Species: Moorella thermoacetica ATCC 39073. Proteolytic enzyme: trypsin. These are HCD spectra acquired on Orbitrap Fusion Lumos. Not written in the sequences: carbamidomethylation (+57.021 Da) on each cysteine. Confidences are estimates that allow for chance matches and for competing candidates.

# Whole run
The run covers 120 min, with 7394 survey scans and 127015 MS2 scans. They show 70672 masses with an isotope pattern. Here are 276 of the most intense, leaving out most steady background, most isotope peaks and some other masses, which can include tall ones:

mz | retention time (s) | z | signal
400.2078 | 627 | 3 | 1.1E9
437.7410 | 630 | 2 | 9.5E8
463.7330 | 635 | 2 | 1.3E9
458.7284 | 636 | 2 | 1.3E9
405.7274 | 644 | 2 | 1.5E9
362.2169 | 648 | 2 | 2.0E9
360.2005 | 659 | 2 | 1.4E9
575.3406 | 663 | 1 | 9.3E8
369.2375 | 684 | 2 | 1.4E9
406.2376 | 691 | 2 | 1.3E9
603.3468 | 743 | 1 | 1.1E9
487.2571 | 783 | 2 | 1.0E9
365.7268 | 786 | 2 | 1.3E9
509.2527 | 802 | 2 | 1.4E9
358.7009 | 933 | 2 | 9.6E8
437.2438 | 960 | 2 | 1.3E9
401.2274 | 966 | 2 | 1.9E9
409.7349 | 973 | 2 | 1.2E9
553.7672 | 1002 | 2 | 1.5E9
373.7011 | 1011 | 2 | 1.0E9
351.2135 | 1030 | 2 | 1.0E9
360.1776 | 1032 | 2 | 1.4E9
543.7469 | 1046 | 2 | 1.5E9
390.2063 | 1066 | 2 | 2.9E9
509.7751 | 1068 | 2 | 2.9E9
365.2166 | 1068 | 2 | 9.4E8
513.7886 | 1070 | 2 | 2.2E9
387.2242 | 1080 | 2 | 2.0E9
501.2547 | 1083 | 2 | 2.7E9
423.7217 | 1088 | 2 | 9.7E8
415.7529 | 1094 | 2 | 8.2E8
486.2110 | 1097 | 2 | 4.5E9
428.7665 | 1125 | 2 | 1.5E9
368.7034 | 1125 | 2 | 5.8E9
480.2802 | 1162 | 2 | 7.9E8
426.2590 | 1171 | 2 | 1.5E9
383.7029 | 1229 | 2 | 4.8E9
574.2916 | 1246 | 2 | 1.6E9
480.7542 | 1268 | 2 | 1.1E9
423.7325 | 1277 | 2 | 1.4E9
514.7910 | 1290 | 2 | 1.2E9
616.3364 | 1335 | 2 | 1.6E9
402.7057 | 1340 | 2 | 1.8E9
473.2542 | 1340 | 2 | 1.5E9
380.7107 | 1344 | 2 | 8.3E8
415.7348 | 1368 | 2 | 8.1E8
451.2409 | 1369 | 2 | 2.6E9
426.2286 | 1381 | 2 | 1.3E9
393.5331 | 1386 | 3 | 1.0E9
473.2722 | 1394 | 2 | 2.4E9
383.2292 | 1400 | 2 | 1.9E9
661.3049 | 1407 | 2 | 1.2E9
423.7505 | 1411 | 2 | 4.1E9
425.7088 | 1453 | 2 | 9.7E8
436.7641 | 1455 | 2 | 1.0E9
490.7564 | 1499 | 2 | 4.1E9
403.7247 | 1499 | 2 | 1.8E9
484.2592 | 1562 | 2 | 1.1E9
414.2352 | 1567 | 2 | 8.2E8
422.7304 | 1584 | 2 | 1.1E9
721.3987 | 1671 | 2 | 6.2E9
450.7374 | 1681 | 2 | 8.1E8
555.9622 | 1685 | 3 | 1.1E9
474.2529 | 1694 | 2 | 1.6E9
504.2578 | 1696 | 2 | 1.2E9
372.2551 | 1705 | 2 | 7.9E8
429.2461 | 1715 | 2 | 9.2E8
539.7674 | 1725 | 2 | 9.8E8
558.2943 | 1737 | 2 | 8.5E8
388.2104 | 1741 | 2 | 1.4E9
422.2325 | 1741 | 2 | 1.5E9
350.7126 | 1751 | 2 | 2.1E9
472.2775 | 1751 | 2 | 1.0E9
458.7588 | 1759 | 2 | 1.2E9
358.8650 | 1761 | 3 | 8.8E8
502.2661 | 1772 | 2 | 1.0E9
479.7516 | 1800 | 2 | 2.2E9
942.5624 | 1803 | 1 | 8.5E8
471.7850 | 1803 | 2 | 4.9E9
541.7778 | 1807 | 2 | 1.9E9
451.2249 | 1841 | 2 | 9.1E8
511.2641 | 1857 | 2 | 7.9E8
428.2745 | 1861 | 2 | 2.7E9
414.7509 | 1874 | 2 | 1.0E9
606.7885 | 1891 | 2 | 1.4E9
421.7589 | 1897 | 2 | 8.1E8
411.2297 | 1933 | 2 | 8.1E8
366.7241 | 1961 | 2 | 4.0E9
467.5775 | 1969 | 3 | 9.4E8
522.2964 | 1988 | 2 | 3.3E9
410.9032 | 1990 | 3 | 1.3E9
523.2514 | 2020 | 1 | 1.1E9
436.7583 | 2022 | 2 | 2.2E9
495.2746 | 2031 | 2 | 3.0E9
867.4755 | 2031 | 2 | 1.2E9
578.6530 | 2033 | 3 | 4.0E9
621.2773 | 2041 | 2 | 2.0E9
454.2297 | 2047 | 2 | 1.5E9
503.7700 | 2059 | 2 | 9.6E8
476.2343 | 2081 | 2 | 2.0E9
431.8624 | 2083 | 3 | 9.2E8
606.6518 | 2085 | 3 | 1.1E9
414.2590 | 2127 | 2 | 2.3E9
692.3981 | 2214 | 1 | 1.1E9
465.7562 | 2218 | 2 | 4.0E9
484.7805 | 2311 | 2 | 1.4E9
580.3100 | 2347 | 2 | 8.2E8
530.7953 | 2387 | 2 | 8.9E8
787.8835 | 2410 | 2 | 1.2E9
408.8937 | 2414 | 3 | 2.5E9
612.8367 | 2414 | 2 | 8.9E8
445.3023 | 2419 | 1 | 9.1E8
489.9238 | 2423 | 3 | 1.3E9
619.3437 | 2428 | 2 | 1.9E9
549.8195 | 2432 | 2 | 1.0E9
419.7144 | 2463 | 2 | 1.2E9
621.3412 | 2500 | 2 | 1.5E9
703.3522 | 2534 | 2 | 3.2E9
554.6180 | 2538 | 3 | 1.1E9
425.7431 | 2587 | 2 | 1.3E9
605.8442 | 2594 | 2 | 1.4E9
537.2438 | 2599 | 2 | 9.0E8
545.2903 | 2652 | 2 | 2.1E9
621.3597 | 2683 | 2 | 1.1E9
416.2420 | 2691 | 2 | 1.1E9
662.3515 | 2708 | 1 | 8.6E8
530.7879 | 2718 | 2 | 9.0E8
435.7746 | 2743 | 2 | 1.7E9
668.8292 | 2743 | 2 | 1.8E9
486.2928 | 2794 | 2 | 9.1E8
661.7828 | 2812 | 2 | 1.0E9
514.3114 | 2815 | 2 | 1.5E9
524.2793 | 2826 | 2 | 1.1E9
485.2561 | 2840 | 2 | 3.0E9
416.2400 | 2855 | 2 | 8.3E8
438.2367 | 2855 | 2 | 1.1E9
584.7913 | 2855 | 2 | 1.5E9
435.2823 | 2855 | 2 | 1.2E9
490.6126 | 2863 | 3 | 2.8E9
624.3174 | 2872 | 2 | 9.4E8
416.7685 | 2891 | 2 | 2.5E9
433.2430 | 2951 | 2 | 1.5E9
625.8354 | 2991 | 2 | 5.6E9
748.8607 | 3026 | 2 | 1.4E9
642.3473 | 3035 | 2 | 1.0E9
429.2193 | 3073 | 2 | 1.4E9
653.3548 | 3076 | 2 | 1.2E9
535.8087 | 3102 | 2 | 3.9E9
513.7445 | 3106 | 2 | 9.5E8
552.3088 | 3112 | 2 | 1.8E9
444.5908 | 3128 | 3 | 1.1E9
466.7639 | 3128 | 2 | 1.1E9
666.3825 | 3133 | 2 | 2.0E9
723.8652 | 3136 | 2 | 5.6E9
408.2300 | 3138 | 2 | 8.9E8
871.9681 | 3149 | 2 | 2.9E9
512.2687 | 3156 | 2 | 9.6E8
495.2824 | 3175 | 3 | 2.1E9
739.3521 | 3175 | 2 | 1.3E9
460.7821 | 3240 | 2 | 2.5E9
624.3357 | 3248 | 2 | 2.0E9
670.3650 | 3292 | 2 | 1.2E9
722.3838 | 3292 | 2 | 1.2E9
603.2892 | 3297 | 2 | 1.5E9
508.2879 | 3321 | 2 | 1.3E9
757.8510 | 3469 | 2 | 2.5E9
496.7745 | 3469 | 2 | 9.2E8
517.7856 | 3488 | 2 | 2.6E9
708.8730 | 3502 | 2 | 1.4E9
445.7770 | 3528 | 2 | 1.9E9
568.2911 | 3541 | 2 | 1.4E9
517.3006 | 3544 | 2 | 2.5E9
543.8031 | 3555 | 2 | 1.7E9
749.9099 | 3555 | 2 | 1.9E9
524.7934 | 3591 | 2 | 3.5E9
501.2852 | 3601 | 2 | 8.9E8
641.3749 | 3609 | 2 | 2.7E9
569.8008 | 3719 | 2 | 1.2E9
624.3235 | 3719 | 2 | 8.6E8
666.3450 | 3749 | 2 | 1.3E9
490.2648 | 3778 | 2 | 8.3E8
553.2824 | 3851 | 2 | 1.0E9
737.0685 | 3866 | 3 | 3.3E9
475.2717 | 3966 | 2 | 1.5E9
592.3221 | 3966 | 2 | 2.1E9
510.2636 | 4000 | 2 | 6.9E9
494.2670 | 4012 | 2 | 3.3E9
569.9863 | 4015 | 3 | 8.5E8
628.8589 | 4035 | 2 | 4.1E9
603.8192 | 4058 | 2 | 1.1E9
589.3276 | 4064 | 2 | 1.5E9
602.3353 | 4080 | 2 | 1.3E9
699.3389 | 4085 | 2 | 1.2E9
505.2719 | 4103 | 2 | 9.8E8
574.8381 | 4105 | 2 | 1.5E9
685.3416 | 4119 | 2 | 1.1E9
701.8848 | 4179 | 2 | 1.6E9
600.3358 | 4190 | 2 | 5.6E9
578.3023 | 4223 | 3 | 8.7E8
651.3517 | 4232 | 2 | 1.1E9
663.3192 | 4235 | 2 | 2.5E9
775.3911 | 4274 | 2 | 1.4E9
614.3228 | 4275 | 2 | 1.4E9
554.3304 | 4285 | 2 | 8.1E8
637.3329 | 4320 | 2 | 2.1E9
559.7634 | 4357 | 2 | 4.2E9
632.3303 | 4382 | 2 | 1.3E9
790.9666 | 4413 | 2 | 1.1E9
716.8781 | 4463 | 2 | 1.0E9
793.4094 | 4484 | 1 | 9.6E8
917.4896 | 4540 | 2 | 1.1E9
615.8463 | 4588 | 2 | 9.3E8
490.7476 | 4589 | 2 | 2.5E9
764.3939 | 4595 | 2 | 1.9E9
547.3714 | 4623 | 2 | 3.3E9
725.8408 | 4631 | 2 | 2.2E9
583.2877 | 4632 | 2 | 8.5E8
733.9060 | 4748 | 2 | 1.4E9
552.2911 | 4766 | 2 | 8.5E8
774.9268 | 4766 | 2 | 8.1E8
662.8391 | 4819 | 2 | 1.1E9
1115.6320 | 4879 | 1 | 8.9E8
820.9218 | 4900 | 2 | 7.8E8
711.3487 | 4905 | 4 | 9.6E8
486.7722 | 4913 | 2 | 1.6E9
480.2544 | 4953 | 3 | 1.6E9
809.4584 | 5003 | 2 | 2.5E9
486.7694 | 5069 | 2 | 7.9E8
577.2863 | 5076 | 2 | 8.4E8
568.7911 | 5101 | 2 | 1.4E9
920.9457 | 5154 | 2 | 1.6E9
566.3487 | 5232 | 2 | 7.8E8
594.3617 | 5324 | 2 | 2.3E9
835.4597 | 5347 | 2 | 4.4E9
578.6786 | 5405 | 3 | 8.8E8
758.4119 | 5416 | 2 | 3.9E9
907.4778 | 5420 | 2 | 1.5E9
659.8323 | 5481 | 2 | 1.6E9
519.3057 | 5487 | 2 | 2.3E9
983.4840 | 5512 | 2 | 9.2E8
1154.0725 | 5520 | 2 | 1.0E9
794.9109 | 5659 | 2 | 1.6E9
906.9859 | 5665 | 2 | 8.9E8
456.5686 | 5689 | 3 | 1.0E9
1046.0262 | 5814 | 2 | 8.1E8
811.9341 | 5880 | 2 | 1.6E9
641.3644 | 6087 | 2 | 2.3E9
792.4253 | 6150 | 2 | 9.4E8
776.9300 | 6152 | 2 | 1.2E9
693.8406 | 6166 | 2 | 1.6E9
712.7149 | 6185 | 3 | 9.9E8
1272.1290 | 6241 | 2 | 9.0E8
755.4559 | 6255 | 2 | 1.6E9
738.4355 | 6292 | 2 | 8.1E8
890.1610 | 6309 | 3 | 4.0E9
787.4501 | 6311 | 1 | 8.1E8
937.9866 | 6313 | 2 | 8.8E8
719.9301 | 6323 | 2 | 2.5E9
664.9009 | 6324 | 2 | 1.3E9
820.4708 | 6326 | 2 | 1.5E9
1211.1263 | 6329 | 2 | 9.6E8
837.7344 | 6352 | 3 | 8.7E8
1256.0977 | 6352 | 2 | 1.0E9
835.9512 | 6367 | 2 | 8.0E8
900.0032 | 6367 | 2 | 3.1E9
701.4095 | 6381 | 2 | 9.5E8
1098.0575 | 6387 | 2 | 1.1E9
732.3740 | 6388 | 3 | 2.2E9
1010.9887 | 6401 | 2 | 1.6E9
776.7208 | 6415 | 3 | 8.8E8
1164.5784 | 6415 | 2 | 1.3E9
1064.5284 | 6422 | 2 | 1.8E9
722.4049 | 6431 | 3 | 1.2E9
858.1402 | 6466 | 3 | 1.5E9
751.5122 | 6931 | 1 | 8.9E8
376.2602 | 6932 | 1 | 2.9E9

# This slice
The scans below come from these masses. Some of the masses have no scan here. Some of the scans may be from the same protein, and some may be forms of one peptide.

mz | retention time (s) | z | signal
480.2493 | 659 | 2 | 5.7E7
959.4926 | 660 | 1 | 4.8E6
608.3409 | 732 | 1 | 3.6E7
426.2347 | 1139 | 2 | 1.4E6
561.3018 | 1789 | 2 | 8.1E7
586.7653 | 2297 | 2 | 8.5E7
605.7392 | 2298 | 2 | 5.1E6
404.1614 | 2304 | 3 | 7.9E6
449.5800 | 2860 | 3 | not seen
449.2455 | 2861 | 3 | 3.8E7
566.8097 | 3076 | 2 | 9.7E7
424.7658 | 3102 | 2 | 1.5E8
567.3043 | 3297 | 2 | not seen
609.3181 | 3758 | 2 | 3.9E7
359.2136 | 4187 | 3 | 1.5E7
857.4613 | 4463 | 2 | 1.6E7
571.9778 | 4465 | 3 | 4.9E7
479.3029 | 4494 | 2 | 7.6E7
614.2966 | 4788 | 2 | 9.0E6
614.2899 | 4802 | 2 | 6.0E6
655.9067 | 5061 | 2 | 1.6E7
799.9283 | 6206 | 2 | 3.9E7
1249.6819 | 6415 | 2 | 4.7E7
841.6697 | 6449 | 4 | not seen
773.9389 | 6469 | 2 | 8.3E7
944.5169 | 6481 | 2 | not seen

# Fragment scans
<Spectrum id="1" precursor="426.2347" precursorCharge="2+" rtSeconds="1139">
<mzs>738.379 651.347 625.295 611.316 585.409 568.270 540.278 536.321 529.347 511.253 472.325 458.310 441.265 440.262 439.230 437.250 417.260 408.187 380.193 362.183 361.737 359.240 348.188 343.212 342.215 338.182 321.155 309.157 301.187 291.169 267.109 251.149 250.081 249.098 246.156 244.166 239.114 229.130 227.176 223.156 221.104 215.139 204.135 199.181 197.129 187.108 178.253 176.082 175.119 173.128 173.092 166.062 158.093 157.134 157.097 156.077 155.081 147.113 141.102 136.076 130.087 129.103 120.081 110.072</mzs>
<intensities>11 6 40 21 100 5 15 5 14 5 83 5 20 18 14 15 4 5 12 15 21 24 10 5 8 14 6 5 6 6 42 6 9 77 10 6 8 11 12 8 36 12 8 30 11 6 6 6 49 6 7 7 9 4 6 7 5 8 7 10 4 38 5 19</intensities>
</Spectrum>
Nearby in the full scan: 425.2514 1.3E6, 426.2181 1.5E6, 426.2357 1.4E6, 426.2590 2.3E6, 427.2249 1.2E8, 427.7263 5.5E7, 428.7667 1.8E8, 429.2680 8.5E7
Sequence: IIGGYGSGK
Certainty: near certain
Protein: AAA+ ATPase domain-containing protein (Moth_0638, Q2RKS3)
Peak identities: 129.103: y1-H2O, 130.087: y1-NH3, 136.076: imm Y, 147.113: y1, 187.108: y2-NH3, 199.181: a2, 204.135: y2, 227.176: b2, 291.169: y3, 348.188: y4, 511.253: y5, 568.270: y6, 625.295: y7, 738.379: y8

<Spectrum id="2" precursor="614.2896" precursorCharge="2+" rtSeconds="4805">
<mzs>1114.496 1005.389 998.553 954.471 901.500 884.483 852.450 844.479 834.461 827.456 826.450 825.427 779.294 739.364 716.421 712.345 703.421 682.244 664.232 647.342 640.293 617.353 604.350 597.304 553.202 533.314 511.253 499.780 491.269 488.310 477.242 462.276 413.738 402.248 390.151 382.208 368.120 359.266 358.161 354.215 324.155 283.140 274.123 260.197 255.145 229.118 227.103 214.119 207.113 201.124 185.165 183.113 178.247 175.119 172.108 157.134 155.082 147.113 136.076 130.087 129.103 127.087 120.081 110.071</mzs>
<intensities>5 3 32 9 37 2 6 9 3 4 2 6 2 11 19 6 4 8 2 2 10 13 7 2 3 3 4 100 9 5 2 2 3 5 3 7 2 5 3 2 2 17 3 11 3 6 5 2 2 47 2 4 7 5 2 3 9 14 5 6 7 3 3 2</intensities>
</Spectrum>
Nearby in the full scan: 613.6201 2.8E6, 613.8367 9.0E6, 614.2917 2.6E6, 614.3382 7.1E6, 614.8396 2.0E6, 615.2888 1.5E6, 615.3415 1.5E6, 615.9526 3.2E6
Sequence: ICELFNFER
Certainty: likely
Protein: AAA+ ATPase domain-containing protein (Moth_0638, Q2RKS3), if the peptide is right
Peak identities: 120.081: imm F, 175.119: y1, 274.123: b2, 283.140: y4++, 712.345: y5, 825.427: y6, 954.471: y7, 1114.496: y8

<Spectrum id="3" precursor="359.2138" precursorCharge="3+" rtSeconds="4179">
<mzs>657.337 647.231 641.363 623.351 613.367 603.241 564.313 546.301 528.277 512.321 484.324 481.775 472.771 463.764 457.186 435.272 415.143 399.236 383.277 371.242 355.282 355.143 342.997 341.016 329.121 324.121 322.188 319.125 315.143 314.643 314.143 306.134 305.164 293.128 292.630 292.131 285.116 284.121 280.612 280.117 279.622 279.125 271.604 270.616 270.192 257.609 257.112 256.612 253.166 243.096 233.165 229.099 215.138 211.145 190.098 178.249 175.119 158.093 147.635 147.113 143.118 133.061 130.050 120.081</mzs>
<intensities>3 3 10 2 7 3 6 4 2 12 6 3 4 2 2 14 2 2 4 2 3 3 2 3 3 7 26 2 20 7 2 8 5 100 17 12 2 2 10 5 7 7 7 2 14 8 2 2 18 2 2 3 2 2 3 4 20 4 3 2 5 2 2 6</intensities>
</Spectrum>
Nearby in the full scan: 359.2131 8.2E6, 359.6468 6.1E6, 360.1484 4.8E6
Sequence: LRLEELFR
Certainty: near certain
Protein: AAA+ ATPase domain-containing protein (Moth_0638, Q2RKS3)
Peak identities: 120.081: imm F, 158.093: y1-NH3, 175.119: y1, 253.166: b2-NH3, 270.192: b2, 305.164: y2-NH3, 322.188: y2, 355.282: a3, 383.277: b3, 399.236: RLE internal, 435.272: y3, 472.771: y7-H2O++, 481.775: y7++, 484.324: a4, 512.321: b4, 528.277: RLEE internal, 546.301: y4-H2O, 564.313: y4, 613.367: a5, 623.351: b5-H2O, 641.363: b5

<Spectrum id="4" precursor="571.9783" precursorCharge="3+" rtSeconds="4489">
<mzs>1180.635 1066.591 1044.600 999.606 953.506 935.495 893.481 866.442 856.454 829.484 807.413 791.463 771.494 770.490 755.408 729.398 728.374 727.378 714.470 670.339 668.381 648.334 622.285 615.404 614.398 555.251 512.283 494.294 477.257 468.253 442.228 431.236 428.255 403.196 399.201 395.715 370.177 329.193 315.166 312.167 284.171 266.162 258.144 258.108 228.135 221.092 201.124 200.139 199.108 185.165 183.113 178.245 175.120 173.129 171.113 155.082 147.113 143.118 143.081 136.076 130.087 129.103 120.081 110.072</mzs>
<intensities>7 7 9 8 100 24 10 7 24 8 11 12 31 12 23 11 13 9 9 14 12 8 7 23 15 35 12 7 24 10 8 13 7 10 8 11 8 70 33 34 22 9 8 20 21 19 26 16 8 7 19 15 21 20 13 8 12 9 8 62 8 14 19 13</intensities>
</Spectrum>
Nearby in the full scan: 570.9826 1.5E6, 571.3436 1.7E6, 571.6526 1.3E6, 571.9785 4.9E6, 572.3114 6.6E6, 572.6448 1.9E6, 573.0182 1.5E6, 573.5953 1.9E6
Sequence: YGISINLPTSGVIDHK
Certainty: near certain
Protein: AAA+ ATPase domain-containing protein (Moth_0638, Q2RKS3)
Peak identities: 110.072: imm H, 129.103: y1-H2O, 130.087: y1-NH3, 136.076: imm Y, 147.113: y1, 221.092: b2, 258.144: GIS internal, 266.162: y2-H2O, 284.171: y2, 315.166: SIN internal, 399.201: y3, 403.196: b4-H2O, 442.228: PTSGV internal, 468.253: y9-H2O++, 477.257: y9++, 512.283: y4, 648.334: b6, 755.408: y7, 856.454: y8, 935.495: y9-H2O, 953.506: y9, 1066.591: y10, 1180.635: y11

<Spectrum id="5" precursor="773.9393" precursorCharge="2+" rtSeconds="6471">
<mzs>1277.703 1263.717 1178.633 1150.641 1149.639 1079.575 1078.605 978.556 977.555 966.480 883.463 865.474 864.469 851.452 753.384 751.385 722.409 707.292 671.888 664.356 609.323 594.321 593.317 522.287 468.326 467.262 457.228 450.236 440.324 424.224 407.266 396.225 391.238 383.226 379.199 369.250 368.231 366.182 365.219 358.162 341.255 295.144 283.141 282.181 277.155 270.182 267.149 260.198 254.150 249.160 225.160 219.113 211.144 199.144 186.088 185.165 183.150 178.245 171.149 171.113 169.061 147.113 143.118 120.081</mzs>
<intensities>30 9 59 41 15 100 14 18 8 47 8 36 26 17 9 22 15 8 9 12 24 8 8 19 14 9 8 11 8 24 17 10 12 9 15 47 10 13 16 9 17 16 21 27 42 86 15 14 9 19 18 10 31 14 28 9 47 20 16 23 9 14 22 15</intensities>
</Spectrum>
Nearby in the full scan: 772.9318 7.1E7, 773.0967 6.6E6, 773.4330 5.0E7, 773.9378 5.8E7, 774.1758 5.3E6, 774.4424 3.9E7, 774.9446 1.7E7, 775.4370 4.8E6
Sequence: GLVVVIDEISDFLK
Certainty: near certain
Protein: AAA+ ATPase domain-containing protein (Moth_0638, Q2RKS3)
Peak identities: 120.081: imm F, 143.118: a2, 147.113: y1, 171.113: b2, 171.149: VV-CO internal, 199.144: VV internal, 260.198: y2, 270.182: b3, 341.255: a4, 358.162: IDE internal, 369.250: b4, 407.266: y3, 457.228: VIDE internal, 609.323: y5, 722.409: y6, 851.452: y7, 966.480: y8, 1178.633: y10, 1277.703: y11
Likely also present: ANPLATILSAAMMLK, charge 2, m/z 772.93; its peaks: 186.088: b2, 283.141: b3, 391.238: y3, 396.225: b4, 467.262: b5, 593.317: y5, 664.356: y6, 751.385: y7, 864.469: y8, 977.555: y9, 1078.605: y10, 1149.639: y11

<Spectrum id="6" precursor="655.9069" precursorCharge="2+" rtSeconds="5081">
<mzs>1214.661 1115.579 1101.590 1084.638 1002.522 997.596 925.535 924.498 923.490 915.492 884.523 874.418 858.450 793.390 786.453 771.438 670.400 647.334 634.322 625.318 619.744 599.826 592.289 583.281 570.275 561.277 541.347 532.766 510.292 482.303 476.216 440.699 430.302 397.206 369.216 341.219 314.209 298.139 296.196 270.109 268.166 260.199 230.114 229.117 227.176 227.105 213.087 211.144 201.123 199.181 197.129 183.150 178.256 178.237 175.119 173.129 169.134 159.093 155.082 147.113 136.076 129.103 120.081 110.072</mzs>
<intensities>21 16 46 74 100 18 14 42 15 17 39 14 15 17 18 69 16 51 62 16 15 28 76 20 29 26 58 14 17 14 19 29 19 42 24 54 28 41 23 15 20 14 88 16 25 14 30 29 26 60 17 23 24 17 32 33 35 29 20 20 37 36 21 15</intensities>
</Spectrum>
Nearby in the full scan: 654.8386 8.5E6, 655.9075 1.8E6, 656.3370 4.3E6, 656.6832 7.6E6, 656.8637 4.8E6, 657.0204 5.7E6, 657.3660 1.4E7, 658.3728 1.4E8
Sequence: IISLLTEPGLVR
Certainty: near certain
Protein: AAA+ ATPase domain-containing protein (Moth_0638, Q2RKS3)
Peak identities: 175.119: y1, 199.181: a2, 227.176: b2, 268.166: PGL internal, 296.196: b3-H2O, 314.209: b3, 541.347: y5, 771.438: y7, 884.523: y8, 1084.638: y10

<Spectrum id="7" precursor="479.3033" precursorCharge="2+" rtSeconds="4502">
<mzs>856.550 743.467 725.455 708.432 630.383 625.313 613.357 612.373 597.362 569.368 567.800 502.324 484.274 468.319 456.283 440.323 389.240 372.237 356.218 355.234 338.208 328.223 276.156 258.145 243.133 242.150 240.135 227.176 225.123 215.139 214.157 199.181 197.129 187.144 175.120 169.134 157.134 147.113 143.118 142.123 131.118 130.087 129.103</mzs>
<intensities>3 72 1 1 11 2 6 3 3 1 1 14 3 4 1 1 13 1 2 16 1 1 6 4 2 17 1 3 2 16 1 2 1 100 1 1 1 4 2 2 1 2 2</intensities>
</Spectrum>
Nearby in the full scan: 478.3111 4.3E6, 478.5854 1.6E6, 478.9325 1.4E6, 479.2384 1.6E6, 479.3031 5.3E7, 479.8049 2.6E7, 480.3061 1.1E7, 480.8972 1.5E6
Sequence: TILQILEK
Certainty: near certain
Protein: AAA+ ATPase domain-containing protein (Moth_0638, Q2RKS3)
Peak identities: 129.103: y1-H2O, 130.087: y1-NH3, 147.113: y1, 187.144: a2, 197.129: b2-H2O, 199.181: IL-CO internal, 214.157: LQ-CO internal, 215.139: b2, 225.123: LE-H2O internal, 227.176: IL internal, 242.150: LQ internal, 243.133: LE internal, 258.145: y2-H2O, 276.156: y2, 328.223: b3, 338.208: ILE-H2O internal, 355.234: ILQ internal, 356.218: ILE internal, 372.237: y6++, 389.240: y3, 456.283: b4, 468.319: ILQI internal, 484.274: QILE internal, 502.324: y4, 569.368: b5, 612.373: y5-H2O, 613.357: y5-NH3, 630.383: y5, 725.455: y6-H2O, 743.467: y6, 856.550: y7

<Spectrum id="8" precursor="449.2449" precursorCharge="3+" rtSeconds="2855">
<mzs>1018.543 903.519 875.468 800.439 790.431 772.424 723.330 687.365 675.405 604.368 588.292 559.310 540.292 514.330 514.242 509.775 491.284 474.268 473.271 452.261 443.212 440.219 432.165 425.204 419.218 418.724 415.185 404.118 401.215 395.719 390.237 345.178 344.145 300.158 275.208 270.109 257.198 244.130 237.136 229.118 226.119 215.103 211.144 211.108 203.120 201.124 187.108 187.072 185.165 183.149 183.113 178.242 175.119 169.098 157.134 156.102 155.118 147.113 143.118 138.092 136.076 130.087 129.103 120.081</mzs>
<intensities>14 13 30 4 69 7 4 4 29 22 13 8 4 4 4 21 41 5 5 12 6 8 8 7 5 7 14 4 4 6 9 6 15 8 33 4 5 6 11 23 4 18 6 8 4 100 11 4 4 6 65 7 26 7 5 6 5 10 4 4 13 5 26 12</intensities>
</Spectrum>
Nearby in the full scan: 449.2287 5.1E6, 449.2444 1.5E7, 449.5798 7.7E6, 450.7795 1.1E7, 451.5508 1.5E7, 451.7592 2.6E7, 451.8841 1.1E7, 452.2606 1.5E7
Sequence: EVVDIDAITDKK
Certainty: near certain
Protein: AAA+ ATPase domain-containing protein (Moth_0638, Q2RKS3)
Peak identities: 129.103: y1-H2O, 130.087: y1-NH3, 147.113: y1, 187.072: DA internal, 187.108: y3-NH3++, 201.124: a2, 211.108: b2-H2O, 215.103: VD internal, 229.118: b2, 244.130: DK internal, 257.198: y2-H2O, 275.208: y2, 300.158: IDA internal, 344.145: DID internal, 345.178: TDK internal, 390.237: y3, 395.719: y7++, 415.185: DIDA internal, 425.204: b4-H2O, 443.212: b4, 452.261: y8++, 473.271: y4-H2O, 491.284: y4, 509.775: y9++, 559.310: y10++, 604.368: y5, 675.405: y6, 772.424: y7-H2O, 790.431: y7, 903.519: y8, 1018.543: y9

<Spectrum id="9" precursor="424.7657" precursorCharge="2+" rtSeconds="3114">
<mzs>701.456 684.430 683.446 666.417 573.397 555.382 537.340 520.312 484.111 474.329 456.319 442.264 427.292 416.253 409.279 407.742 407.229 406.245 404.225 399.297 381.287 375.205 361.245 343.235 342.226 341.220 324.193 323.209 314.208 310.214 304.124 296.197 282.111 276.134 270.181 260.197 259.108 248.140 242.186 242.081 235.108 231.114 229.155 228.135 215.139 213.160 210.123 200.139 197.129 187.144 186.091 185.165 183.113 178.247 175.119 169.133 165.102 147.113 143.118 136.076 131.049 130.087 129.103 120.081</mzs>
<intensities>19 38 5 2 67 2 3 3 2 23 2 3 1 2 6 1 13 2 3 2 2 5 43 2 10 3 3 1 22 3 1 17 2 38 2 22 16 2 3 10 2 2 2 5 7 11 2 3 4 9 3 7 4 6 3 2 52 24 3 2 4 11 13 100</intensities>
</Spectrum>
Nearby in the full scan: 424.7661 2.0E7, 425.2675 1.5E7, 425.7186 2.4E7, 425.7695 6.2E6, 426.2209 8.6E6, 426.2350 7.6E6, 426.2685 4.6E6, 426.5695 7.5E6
Sequence: FQVITIK
Certainty: near certain
Protein: AAA+ ATPase domain-containing protein (Moth_0638, Q2RKS3)
Peak identities: 120.081: imm F, 129.103: y1-H2O, 130.087: y1-NH3, 147.113: y1, 185.165: VI-CO internal, 187.144: IT-CO internal, 197.129: IT-H2O internal, 200.139: QV-CO internal, 213.160: VI internal, 215.139: IT internal, 228.135: QV internal, 229.155: y4-NH3++, 242.186: y2-H2O, 248.140: a2, 259.108: b2-NH3, 260.197: y2, 276.134: b2, 296.197: VIT-H2O internal, 314.208: VIT internal, 341.220: QVI internal, 342.226: y6-H2O++, 343.235: y3-H2O, 361.245: y3, 375.205: b3, 416.253: parent-NH3++, 427.292: VITI internal, 442.264: QVIT internal, 456.319: y4-H2O, 474.329: y4, 555.382: y5-H2O, 573.397: y5, 683.446: y6-H2O, 684.430: y6-NH3, 701.456: y6

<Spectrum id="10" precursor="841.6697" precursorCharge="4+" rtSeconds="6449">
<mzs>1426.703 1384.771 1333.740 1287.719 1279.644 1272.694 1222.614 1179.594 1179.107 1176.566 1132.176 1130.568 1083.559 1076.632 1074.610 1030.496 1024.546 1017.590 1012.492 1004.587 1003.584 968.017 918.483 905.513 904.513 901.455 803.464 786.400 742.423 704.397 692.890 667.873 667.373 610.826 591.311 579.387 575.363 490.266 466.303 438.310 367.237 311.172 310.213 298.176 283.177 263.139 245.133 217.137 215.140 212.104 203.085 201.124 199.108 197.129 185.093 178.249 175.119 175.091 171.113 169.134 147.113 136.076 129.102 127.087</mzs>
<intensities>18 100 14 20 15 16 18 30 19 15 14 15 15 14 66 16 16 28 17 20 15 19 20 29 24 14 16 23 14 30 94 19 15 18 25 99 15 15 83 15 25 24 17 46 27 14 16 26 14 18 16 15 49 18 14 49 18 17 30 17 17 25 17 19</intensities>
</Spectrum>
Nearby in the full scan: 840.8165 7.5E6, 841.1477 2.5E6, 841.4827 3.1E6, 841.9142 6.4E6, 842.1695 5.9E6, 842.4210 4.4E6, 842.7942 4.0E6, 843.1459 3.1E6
Sequence: AMVENYVISPSLEEYLVHLFQDLNSSTHK
Certainty: very likely
Protein: AAA+ ATPase domain-containing protein (Moth_0638, Q2RKS3)
Peak identities: 129.102: y1-H2O, 136.076: imm Y, 147.113: y1, 175.091: a2, 203.085: b2, 786.400: y7, 901.455: y8, 1030.496: y17++, 1130.568: y19++, 1176.566: y10, 1179.107: y20++, 1222.614: y21++, 1426.703: y12

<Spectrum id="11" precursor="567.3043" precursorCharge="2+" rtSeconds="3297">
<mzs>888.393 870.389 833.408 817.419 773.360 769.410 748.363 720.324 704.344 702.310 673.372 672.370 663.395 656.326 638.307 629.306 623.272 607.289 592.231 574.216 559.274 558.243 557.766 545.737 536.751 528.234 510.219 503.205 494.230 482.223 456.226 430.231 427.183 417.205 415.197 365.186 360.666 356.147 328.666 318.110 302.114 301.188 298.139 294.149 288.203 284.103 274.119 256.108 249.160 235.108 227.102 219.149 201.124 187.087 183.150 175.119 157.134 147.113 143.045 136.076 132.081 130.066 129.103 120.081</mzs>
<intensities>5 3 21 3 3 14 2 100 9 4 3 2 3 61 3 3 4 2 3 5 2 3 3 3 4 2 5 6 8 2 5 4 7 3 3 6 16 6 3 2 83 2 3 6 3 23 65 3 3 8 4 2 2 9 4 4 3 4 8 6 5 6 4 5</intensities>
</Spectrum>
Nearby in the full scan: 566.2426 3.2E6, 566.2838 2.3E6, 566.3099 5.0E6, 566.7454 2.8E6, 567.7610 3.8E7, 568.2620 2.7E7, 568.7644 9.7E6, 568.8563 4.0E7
Sequence: none found

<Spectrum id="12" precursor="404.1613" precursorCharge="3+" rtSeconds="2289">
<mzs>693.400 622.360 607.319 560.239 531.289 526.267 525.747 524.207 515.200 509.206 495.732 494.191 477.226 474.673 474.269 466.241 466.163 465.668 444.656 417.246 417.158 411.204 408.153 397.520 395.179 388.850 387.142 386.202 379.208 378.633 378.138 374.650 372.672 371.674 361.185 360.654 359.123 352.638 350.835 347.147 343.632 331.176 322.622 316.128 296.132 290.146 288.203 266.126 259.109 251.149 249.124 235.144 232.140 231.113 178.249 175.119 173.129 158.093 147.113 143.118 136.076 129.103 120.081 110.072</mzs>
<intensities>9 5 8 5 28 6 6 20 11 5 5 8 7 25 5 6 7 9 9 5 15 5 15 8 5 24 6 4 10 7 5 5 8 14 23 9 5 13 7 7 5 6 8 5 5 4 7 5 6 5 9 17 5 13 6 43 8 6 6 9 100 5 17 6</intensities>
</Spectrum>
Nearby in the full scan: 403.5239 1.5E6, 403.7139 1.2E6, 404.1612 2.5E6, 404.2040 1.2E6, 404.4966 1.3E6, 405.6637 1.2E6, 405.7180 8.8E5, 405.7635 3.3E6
Sequence: YVDEAESFGR with a calcium ion in place of two protons (+37.947 Da) (unlocalised)
Certainty: very likely
Protein: AAA+ ATPase domain-containing protein (Moth_0638, Q2RKS3)
Peak identities: 120.081: imm F, 136.076: imm Y, 158.093: y1-NH3, 175.119: y1, 232.140: y2, 235.144: a2, 343.632: y6-H2O++, 352.638: y6++, 379.208: y3, 408.153: y7-H2O++, 417.158: y7++, 465.668: y8-H2O++, 466.163: y8-NH3++, 466.241: y4, 474.673: y8++, 515.200: y9-H2O++, 524.207: y9++, 560.239: b5-H2O

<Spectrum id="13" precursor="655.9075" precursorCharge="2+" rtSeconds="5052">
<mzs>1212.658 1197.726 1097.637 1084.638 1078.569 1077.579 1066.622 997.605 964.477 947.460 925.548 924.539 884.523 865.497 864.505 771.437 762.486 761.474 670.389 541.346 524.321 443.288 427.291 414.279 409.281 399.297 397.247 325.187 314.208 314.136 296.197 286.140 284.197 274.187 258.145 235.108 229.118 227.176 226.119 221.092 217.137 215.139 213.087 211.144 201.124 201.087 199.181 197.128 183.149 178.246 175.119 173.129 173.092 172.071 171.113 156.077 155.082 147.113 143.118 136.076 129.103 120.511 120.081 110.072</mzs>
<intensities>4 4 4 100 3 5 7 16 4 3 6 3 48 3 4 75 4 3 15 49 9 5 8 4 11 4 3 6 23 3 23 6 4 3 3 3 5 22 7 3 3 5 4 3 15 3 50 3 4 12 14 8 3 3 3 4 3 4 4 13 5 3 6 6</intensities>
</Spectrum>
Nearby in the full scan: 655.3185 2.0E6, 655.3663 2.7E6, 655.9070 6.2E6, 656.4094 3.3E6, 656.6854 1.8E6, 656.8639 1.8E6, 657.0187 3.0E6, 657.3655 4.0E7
The same precursor as scan 6 and at about the same time. Shared peaks include scan 6's b2, b3, y1, y5, y7, y8 and y10.
Sequence: IISLLTEPGLVR
Certainty: near certain
Protein: AAA+ ATPase domain-containing protein (Moth_0638, Q2RKS3)
Peak identities: 143.118: GL-CO internal, 155.082: PG internal, 171.113: GL internal, 173.129: IS-CO internal, 175.119: y1, 197.128: LT-H2O internal, 199.181: a2, 201.124: IS internal, 215.139: LT internal, 227.176: b2, 274.187: y2, 296.197: b3-H2O, 314.208: b3, 399.297: a4, 409.281: b4-H2O, 427.291: b4, 524.321: y5-NH3, 541.346: y5, 670.389: y6, 771.437: y7, 884.523: y8, 924.539: b9, 997.605: y9, 1066.622: y10-H2O, 1084.638: y10, 1197.726: y11

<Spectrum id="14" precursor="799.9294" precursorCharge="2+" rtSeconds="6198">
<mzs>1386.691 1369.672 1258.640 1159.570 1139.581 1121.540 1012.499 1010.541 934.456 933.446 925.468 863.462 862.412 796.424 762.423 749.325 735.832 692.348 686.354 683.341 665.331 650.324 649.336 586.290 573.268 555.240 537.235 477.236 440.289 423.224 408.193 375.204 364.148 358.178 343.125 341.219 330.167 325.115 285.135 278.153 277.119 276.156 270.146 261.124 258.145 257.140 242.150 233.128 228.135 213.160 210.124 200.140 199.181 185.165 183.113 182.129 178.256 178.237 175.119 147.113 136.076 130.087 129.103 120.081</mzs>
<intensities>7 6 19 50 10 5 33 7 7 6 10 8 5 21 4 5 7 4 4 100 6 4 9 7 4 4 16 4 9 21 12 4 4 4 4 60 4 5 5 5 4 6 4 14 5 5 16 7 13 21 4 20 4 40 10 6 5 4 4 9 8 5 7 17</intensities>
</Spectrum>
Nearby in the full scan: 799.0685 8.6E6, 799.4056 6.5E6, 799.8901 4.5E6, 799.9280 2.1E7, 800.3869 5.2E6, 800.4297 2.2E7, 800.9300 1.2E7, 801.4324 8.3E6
Sequence: VIQVFSELPYFEK
Certainty: near certain
Protein: AAA+ ATPase domain-containing protein (Moth_0638, Q2RKS3)
Peak identities: 120.081: imm F, 129.103: y1-H2O, 130.087: y1-NH3, 136.076: imm Y, 147.113: y1, 185.165: a2, 200.140: QV-CO internal, 213.160: b2, 228.135: QV internal, 233.128: PY-CO internal, 242.150: IQ internal, 258.145: y2-H2O, 261.124: PY internal, 276.156: y2, 277.119: FE internal, 330.167: SEL internal, 341.219: b3, 364.148: FSE internal, 375.204: QVF internal, 408.193: PYF internal, 423.224: y3, 440.289: b4, 477.236: FSEL internal, 537.235: PYFE internal, 586.290: y4, 665.331: y5-H2O, 683.341: y5, 796.424: y6, 925.468: y7, 1012.499: y8, 1159.570: y9, 1258.640: y10, 1369.672: y11-NH3, 1386.691: y11

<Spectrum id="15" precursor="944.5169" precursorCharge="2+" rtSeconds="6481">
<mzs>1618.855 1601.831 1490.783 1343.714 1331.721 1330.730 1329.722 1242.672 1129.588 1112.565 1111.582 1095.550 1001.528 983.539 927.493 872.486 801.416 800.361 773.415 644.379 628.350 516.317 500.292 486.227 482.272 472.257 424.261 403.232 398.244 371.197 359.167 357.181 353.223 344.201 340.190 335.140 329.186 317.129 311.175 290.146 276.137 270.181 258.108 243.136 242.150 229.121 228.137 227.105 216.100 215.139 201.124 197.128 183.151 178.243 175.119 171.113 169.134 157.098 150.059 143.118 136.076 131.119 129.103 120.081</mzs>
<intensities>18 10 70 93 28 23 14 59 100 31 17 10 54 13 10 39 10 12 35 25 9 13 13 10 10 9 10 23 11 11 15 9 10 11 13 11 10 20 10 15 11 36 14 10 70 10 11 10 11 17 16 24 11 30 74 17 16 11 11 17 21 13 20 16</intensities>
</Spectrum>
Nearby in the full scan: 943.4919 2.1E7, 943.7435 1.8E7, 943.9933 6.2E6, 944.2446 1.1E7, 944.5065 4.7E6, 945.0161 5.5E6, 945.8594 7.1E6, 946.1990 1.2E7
Sequence: GVIQFTIQEVEQILDR
Certainty: near certain
Protein: AAA+ ATPase domain-containing protein (Moth_0638, Q2RKS3)
Peak identities: 120.081: imm F, 129.103: a2, 157.098: b2, 175.119: y1, 197.128: TI-H2O internal, 201.124: EV-CO internal, 215.139: TI internal, 229.121: EV internal, 242.150: IQ internal, 258.108: QE internal, 270.181: b3, 276.137: QF internal, 290.146: y2, 398.244: b4, 403.232: y3, 516.317: y4, 628.350: b6-H2O, 644.379: y5, 773.415: y6, 801.416: y13-NH3++, 872.486: y7, 1001.528: y8, 1111.582: y9-H2O, 1112.565: y9-NH3, 1129.588: y9, 1242.672: y10, 1343.714: y11, 1490.783: y12, 1601.831: y13-NH3, 1618.855: y13

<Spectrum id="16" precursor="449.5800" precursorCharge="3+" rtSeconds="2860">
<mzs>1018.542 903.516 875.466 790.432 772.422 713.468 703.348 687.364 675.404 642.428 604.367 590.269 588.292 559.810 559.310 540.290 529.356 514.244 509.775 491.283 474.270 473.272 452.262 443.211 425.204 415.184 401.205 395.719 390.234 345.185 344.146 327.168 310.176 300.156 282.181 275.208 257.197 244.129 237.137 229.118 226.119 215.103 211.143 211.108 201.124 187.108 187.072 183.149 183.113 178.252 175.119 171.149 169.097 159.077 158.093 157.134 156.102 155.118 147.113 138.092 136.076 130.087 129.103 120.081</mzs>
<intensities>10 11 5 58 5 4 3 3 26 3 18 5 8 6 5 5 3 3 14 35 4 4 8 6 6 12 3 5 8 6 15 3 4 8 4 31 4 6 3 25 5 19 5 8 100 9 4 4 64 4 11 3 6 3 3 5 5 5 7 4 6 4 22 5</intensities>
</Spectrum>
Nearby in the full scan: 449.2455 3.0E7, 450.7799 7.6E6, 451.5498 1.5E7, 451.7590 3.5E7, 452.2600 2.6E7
Sequence: EVVDIDAITDKK with an M+1 precursor
Certainty: near certain
Protein: AAA+ ATPase domain-containing protein (Moth_0638, Q2RKS3)
Peak identities: 129.103: y1-H2O, 130.087: y1-NH3, 147.113: y1, 159.077: DA-CO internal, 187.072: DA internal, 187.108: y3-NH3++, 201.124: a2, 211.108: b2-H2O, 215.103: VD internal, 229.118: b2, 237.137: y4-H2O++, 244.129: DK internal, 257.197: y2-H2O, 275.208: y2, 300.156: IDA internal, 310.176: b3-H2O, 344.146: DID internal, 390.234: y3, 395.719: y7++, 401.205: DAIT internal, 415.184: DIDA internal, 425.204: b4-H2O, 443.211: b4, 452.262: y8++, 473.272: y4-H2O, 491.283: y4, 509.775: y9++, 559.310: y10++, 559.810: y10++ 13C, 604.367: y5, 675.404: y6, 772.422: y7-H2O, 790.432: y7, 903.516: y8, 1018.542: y9

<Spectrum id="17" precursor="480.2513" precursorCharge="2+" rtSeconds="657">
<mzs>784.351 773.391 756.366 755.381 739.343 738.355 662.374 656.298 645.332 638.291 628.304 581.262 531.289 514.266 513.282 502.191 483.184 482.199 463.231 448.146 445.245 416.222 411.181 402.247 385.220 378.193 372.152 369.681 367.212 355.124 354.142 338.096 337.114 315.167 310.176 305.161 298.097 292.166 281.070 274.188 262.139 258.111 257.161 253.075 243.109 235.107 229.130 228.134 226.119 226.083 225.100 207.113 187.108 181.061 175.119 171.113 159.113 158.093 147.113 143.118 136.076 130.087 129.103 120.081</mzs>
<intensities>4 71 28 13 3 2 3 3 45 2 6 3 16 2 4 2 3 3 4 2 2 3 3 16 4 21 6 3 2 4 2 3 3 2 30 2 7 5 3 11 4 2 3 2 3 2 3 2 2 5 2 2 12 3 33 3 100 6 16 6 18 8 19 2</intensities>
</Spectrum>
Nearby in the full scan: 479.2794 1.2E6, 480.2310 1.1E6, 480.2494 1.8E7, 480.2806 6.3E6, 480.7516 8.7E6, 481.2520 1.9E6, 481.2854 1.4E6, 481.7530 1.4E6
Sequence: SVQNEQVR
Certainty: near certain
Protein: AAA+ ATPase domain-containing protein (Moth_0638, Q2RKS3)
Peak identities: 158.093: y1-NH3, 159.113: a2, 175.119: y1, 187.108: b2, 228.134: VQ internal, 243.109: QN internal, 257.161: y2-NH3, 258.111: EQ internal, 274.188: y2, 315.167: b3, 354.142: QNE-H2O internal, 372.152: QNE internal, 378.193: y6-H2O++, 385.220: y3-NH3, 402.247: y3, 513.282: y4-H2O, 514.266: y4-NH3, 531.289: y4, 628.304: y5-NH3, 645.332: y5, 755.381: y6-H2O, 756.366: y6-NH3, 773.391: y6

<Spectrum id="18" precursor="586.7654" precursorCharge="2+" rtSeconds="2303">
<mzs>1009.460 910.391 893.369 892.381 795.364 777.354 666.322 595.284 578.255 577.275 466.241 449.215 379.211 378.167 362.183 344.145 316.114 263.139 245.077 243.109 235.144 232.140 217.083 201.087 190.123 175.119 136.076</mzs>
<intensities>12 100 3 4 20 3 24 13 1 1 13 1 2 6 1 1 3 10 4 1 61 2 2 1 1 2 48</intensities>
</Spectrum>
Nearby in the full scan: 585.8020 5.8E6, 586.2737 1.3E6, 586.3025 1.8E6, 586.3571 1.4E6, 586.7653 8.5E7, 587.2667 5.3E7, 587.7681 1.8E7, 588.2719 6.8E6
Compared with scan 12, the neutral mass is about 37.95 Da lighter. The peaks in common include scan 12's y1, y2, y3 and y4.
Sequence: YVDEAESFGR
Certainty: near certain
Protein: AAA+ ATPase domain-containing protein (Moth_0638, Q2RKS3)
Peak identities: 136.076: imm Y, 175.119: y1, 201.087: EA internal, 217.083: ES internal, 232.140: y2, 235.144: a2, 245.077: DE internal, 263.139: b2, 316.114: DEA internal, 344.145: VDE internal, 362.183: y3-NH3, 378.167: b3, 379.211: y3, 449.215: y4-NH3, 466.241: y4, 577.275: y5-H2O, 595.284: y5, 666.322: y6, 777.354: y7-H2O, 795.364: y7, 892.381: y8-H2O, 893.369: y8-NH3, 910.391: y8, 1009.460: y9

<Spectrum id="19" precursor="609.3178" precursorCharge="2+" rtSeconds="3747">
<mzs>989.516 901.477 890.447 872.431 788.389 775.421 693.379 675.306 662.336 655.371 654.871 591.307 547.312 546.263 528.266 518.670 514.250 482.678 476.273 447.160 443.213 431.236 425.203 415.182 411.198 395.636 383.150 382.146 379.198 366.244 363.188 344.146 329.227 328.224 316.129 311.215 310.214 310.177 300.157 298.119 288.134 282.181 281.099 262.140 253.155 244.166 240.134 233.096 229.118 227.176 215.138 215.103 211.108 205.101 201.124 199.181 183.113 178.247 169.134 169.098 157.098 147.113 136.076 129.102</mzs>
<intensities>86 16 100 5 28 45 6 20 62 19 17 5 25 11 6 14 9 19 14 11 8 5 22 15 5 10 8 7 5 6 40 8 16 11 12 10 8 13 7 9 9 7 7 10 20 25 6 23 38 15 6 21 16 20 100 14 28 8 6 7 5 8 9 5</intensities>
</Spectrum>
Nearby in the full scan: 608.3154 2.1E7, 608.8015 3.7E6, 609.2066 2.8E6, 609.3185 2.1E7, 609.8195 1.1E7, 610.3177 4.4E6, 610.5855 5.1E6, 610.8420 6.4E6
Relative to scan 8, this peptide measures about 128.09 Da lighter. The peaks in common include that scan's b2, b4 and y1. Shifted by that mass: scan 8's y3 to 262.140 (y2 here), y4 to 363.188 (y3 here), y5 to 476.273 (y4 here), y6 to 547.312 (y5 here), y7 to 662.336 (y6 here).
Sequence: EVVDIDAITDK
Certainty: near certain
Protein: AAA+ ATPase domain-containing protein (Moth_0638, Q2RKS3)
Peak identities: 129.102: y1-H2O, 147.113: y1, 201.124: a2, 211.108: b2-H2O, 215.103: VD internal, 215.138: IT internal, 229.118: b2, 262.140: y2, 300.157: IDA internal, 310.177: b3-H2O, 344.146: DID internal, 363.188: y3, 415.182: DIDA internal, 425.203: b4-H2O, 443.213: b4, 476.273: y4, 547.312: y5, 662.336: y6, 775.421: y7, 872.431: y8-H2O, 890.447: y8, 989.516: y9

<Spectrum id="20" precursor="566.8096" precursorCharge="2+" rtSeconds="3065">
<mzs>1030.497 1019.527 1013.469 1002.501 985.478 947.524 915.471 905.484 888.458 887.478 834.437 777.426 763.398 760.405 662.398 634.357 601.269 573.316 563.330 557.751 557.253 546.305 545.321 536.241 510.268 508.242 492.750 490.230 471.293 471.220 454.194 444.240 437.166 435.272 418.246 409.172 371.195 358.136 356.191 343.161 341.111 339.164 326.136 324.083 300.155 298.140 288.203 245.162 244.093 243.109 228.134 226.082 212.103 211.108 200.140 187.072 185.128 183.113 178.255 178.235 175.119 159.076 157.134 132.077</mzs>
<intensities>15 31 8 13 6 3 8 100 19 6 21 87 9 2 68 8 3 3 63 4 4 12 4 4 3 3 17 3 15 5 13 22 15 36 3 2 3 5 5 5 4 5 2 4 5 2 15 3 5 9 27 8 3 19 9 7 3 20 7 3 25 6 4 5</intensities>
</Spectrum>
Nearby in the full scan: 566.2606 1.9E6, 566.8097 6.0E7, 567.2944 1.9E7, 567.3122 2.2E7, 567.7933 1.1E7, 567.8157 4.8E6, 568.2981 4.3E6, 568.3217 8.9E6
Sequence: LNQDVQFLR
Certainty: near certain
Protein: AAA+ ATPase domain-containing protein (Moth_0638, Q2RKS3)
Peak identities: 175.119: y1, 200.140: a2, 211.108: b2-NH3, 228.134: b2, 243.109: NQ internal, 244.093: QD internal, 288.203: y2, 339.164: b3-NH3, 343.161: QDV internal, 356.191: b3, 358.136: NQD internal, 418.246: y3-NH3, 435.272: y3, 444.240: y7-H2O++, 454.194: b4-NH3, 471.220: b4, 490.230: DVQF internal, 510.268: y8++, 545.321: y4-H2O, 546.305: y4-NH3, 563.330: y4, 662.398: y5, 760.405: y6-NH3, 777.426: y6, 887.478: y7-H2O, 888.458: y7-NH3, 905.484: y7, 1002.501: y8-NH3, 1019.527: y8
Likely also present: DALAEYPNIK, charge 2, m/z 567.30; its peaks: 187.072: b2, 300.155: b3, 371.195: b4, 471.293: y4, 634.357: y5, 763.398: y6, 834.437: y7, 947.524: y8

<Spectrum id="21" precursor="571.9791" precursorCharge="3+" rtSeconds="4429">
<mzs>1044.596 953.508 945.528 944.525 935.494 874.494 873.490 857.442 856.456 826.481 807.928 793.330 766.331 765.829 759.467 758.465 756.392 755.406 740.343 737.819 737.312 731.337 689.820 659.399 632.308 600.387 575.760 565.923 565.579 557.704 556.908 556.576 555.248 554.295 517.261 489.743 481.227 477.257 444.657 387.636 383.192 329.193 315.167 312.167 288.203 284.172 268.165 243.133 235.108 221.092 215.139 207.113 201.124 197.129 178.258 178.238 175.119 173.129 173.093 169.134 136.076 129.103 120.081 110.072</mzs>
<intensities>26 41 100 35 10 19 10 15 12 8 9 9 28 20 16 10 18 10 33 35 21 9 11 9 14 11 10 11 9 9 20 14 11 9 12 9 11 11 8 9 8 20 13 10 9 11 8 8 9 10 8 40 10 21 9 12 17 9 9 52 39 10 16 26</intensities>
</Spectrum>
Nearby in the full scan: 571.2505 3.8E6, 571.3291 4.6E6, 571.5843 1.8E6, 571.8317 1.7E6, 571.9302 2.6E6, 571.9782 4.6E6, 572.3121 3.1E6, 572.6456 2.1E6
The same precursor as scan 4. Recurring here: that scan's b2, y2, y7, y8, y9 and y9++.
Sequence: YGISINLPTSGVIDHK
Certainty: very likely
Protein: AAA+ ATPase domain-containing protein (Moth_0638, Q2RKS3)
Peak identities: 110.072: imm H, 129.103: y1-H2O, 136.076: imm Y, 221.092: b2, 284.172: y2, 477.257: y9++, 755.406: y7, 856.456: y8, 935.494: y9-H2O, 953.508: y9

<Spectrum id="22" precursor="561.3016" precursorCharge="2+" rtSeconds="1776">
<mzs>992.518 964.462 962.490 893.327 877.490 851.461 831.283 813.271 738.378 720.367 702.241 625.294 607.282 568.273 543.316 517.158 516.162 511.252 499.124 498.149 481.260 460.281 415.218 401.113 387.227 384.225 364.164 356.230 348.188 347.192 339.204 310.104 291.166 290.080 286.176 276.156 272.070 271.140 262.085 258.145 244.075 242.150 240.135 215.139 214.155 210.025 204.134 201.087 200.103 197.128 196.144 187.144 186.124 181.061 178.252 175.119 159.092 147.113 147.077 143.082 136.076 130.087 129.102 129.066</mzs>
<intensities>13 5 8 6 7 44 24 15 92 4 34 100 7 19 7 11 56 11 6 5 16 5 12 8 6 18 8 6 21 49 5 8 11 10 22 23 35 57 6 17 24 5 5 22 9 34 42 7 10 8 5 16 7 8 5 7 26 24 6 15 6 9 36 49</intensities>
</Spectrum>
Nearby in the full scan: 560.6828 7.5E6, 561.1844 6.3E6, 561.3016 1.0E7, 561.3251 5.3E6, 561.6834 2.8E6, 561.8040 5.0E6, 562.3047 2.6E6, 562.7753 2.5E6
Relative to scan 1, this peptide measures about 270.13 Da heavier. Recurring here: that scan's y1, y2, y3, y4, y5, y6, y7 and y8.
Sequence: AAQIIGGYGSGK
Certainty: near certain
Protein: AAA+ ATPase domain-containing protein (Moth_0638, Q2RKS3)
Peak identities: 129.102: y1-H2O, 130.087: y1-NH3, 136.076: imm Y, 143.082: b2, 147.113: y1, 186.124: y2-H2O, 200.103: AQ internal, 204.134: y2, 214.155: QI-CO internal, 242.150: QI internal, 271.140: b3, 291.166: y3, 348.188: y4, 356.230: a4, 384.225: b4, 481.260: y10-H2O++, 511.252: y5, 568.273: y6, 607.282: y7-H2O, 625.294: y7, 720.367: y8-H2O, 738.378: y8, 851.461: y9, 962.490: y10-NH3

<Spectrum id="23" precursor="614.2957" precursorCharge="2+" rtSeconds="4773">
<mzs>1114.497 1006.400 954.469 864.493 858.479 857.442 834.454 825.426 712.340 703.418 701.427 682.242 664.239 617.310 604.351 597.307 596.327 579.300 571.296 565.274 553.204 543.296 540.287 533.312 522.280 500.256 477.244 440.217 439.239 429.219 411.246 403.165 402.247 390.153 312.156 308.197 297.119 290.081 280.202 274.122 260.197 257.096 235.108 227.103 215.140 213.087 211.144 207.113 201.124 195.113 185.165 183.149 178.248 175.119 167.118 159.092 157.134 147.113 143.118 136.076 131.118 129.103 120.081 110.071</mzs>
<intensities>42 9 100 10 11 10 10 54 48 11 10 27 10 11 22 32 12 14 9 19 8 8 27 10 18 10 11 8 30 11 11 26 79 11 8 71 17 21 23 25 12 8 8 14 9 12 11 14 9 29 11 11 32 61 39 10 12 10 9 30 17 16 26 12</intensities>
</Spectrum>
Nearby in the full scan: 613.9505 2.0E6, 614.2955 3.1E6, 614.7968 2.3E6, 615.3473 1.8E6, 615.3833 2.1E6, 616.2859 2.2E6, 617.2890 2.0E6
Sequence: ICELFNFER
Certainty: near certain
Protein: AAA+ ATPase domain-containing protein (Moth_0638, Q2RKS3)
Peak identities: 120.081: imm F, 175.119: y1, 274.122: b2, 403.165: b3, 565.274: y4, 712.340: y5, 825.426: y6, 954.469: y7, 1114.497: y8

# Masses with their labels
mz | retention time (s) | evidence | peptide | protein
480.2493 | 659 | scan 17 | SVQNEQVR | AAA+ ATPase domain-containing protein (Q2RKS3)
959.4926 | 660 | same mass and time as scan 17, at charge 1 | SVQNEQVR | AAA+ ATPase domain-containing protein (Q2RKS3)
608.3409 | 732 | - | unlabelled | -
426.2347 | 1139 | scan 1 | IIGGYGSGK | AAA+ ATPase domain-containing protein (Q2RKS3)
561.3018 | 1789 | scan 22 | AAQIIGGYGSGK | AAA+ ATPase domain-containing protein (Q2RKS3)
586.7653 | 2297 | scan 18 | YVDEAESFGR | AAA+ ATPase domain-containing protein (Q2RKS3)
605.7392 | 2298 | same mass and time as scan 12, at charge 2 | YVDEAESFGR plus a calcium ion in place of two protons (+37.947 Da), site not determined | AAA+ ATPase domain-containing protein (Q2RKS3)
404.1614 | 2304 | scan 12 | YVDEAESFGR and a calcium ion in place of two protons (+37.947 Da), position not fixed by the fragments | AAA+ ATPase domain-containing protein (Q2RKS3)
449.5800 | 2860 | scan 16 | EVVDIDAITDKK with an M+1 precursor | AAA+ ATPase domain-containing protein (Q2RKS3)
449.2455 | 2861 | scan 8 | EVVDIDAITDKK | AAA+ ATPase domain-containing protein (Q2RKS3)
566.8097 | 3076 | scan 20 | LNQDVQFLR | AAA+ ATPase domain-containing protein (Q2RKS3)
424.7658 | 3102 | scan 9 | FQVITIK | AAA+ ATPase domain-containing protein (Q2RKS3)
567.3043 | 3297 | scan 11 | unlabelled | -
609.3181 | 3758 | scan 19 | EVVDIDAITDK | AAA+ ATPase domain-containing protein (Q2RKS3)
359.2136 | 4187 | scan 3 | LRLEELFR | AAA+ ATPase domain-containing protein (Q2RKS3)
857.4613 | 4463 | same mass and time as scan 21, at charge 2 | YGISINLPTSGVIDHK | AAA+ ATPase domain-containing protein (Q2RKS3)
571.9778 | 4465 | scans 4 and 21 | YGISINLPTSGVIDHK | AAA+ ATPase domain-containing protein (Q2RKS3)
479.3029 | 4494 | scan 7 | TILQILEK | AAA+ ATPase domain-containing protein (Q2RKS3)
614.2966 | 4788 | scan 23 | ICELFNFER | AAA+ ATPase domain-containing protein (Q2RKS3)
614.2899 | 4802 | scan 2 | ICELFNFER (uncertain) | AAA+ ATPase domain-containing protein (Q2RKS3), if the peptide is right
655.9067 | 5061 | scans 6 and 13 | IISLLTEPGLVR | AAA+ ATPase domain-containing protein (Q2RKS3)
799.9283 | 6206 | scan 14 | VIQVFSELPYFEK | AAA+ ATPase domain-containing protein (Q2RKS3)
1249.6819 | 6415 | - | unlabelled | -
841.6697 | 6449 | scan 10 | AMVENYVISPSLEEYLVHLFQDLNSSTHK | AAA+ ATPase domain-containing protein (Q2RKS3)
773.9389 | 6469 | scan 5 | GLVVVIDEISDFLK | AAA+ ATPase domain-containing protein (Q2RKS3)
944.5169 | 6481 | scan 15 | GVIQFTIQEVEQILDR | AAA+ ATPase domain-containing protein (Q2RKS3)

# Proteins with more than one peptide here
- Scans 1, 3, 4, 5, 6, 7, 8, 9, 10, 12, 13, 14, 15, 16, 17, 18, 19, 20, 21, 22 and 23: 17 peptides of AAA+ ATPase domain-containing protein (Moth_0638, Q2RKS3). These scans cover residues 4-12, 15-67, 74-93, 133-148, 150-157, 166-179, 186-194, 221-230, 235-241, 262-269, 295-307 and 309-324 of its 1203 residues. Scan 2 may belong here too.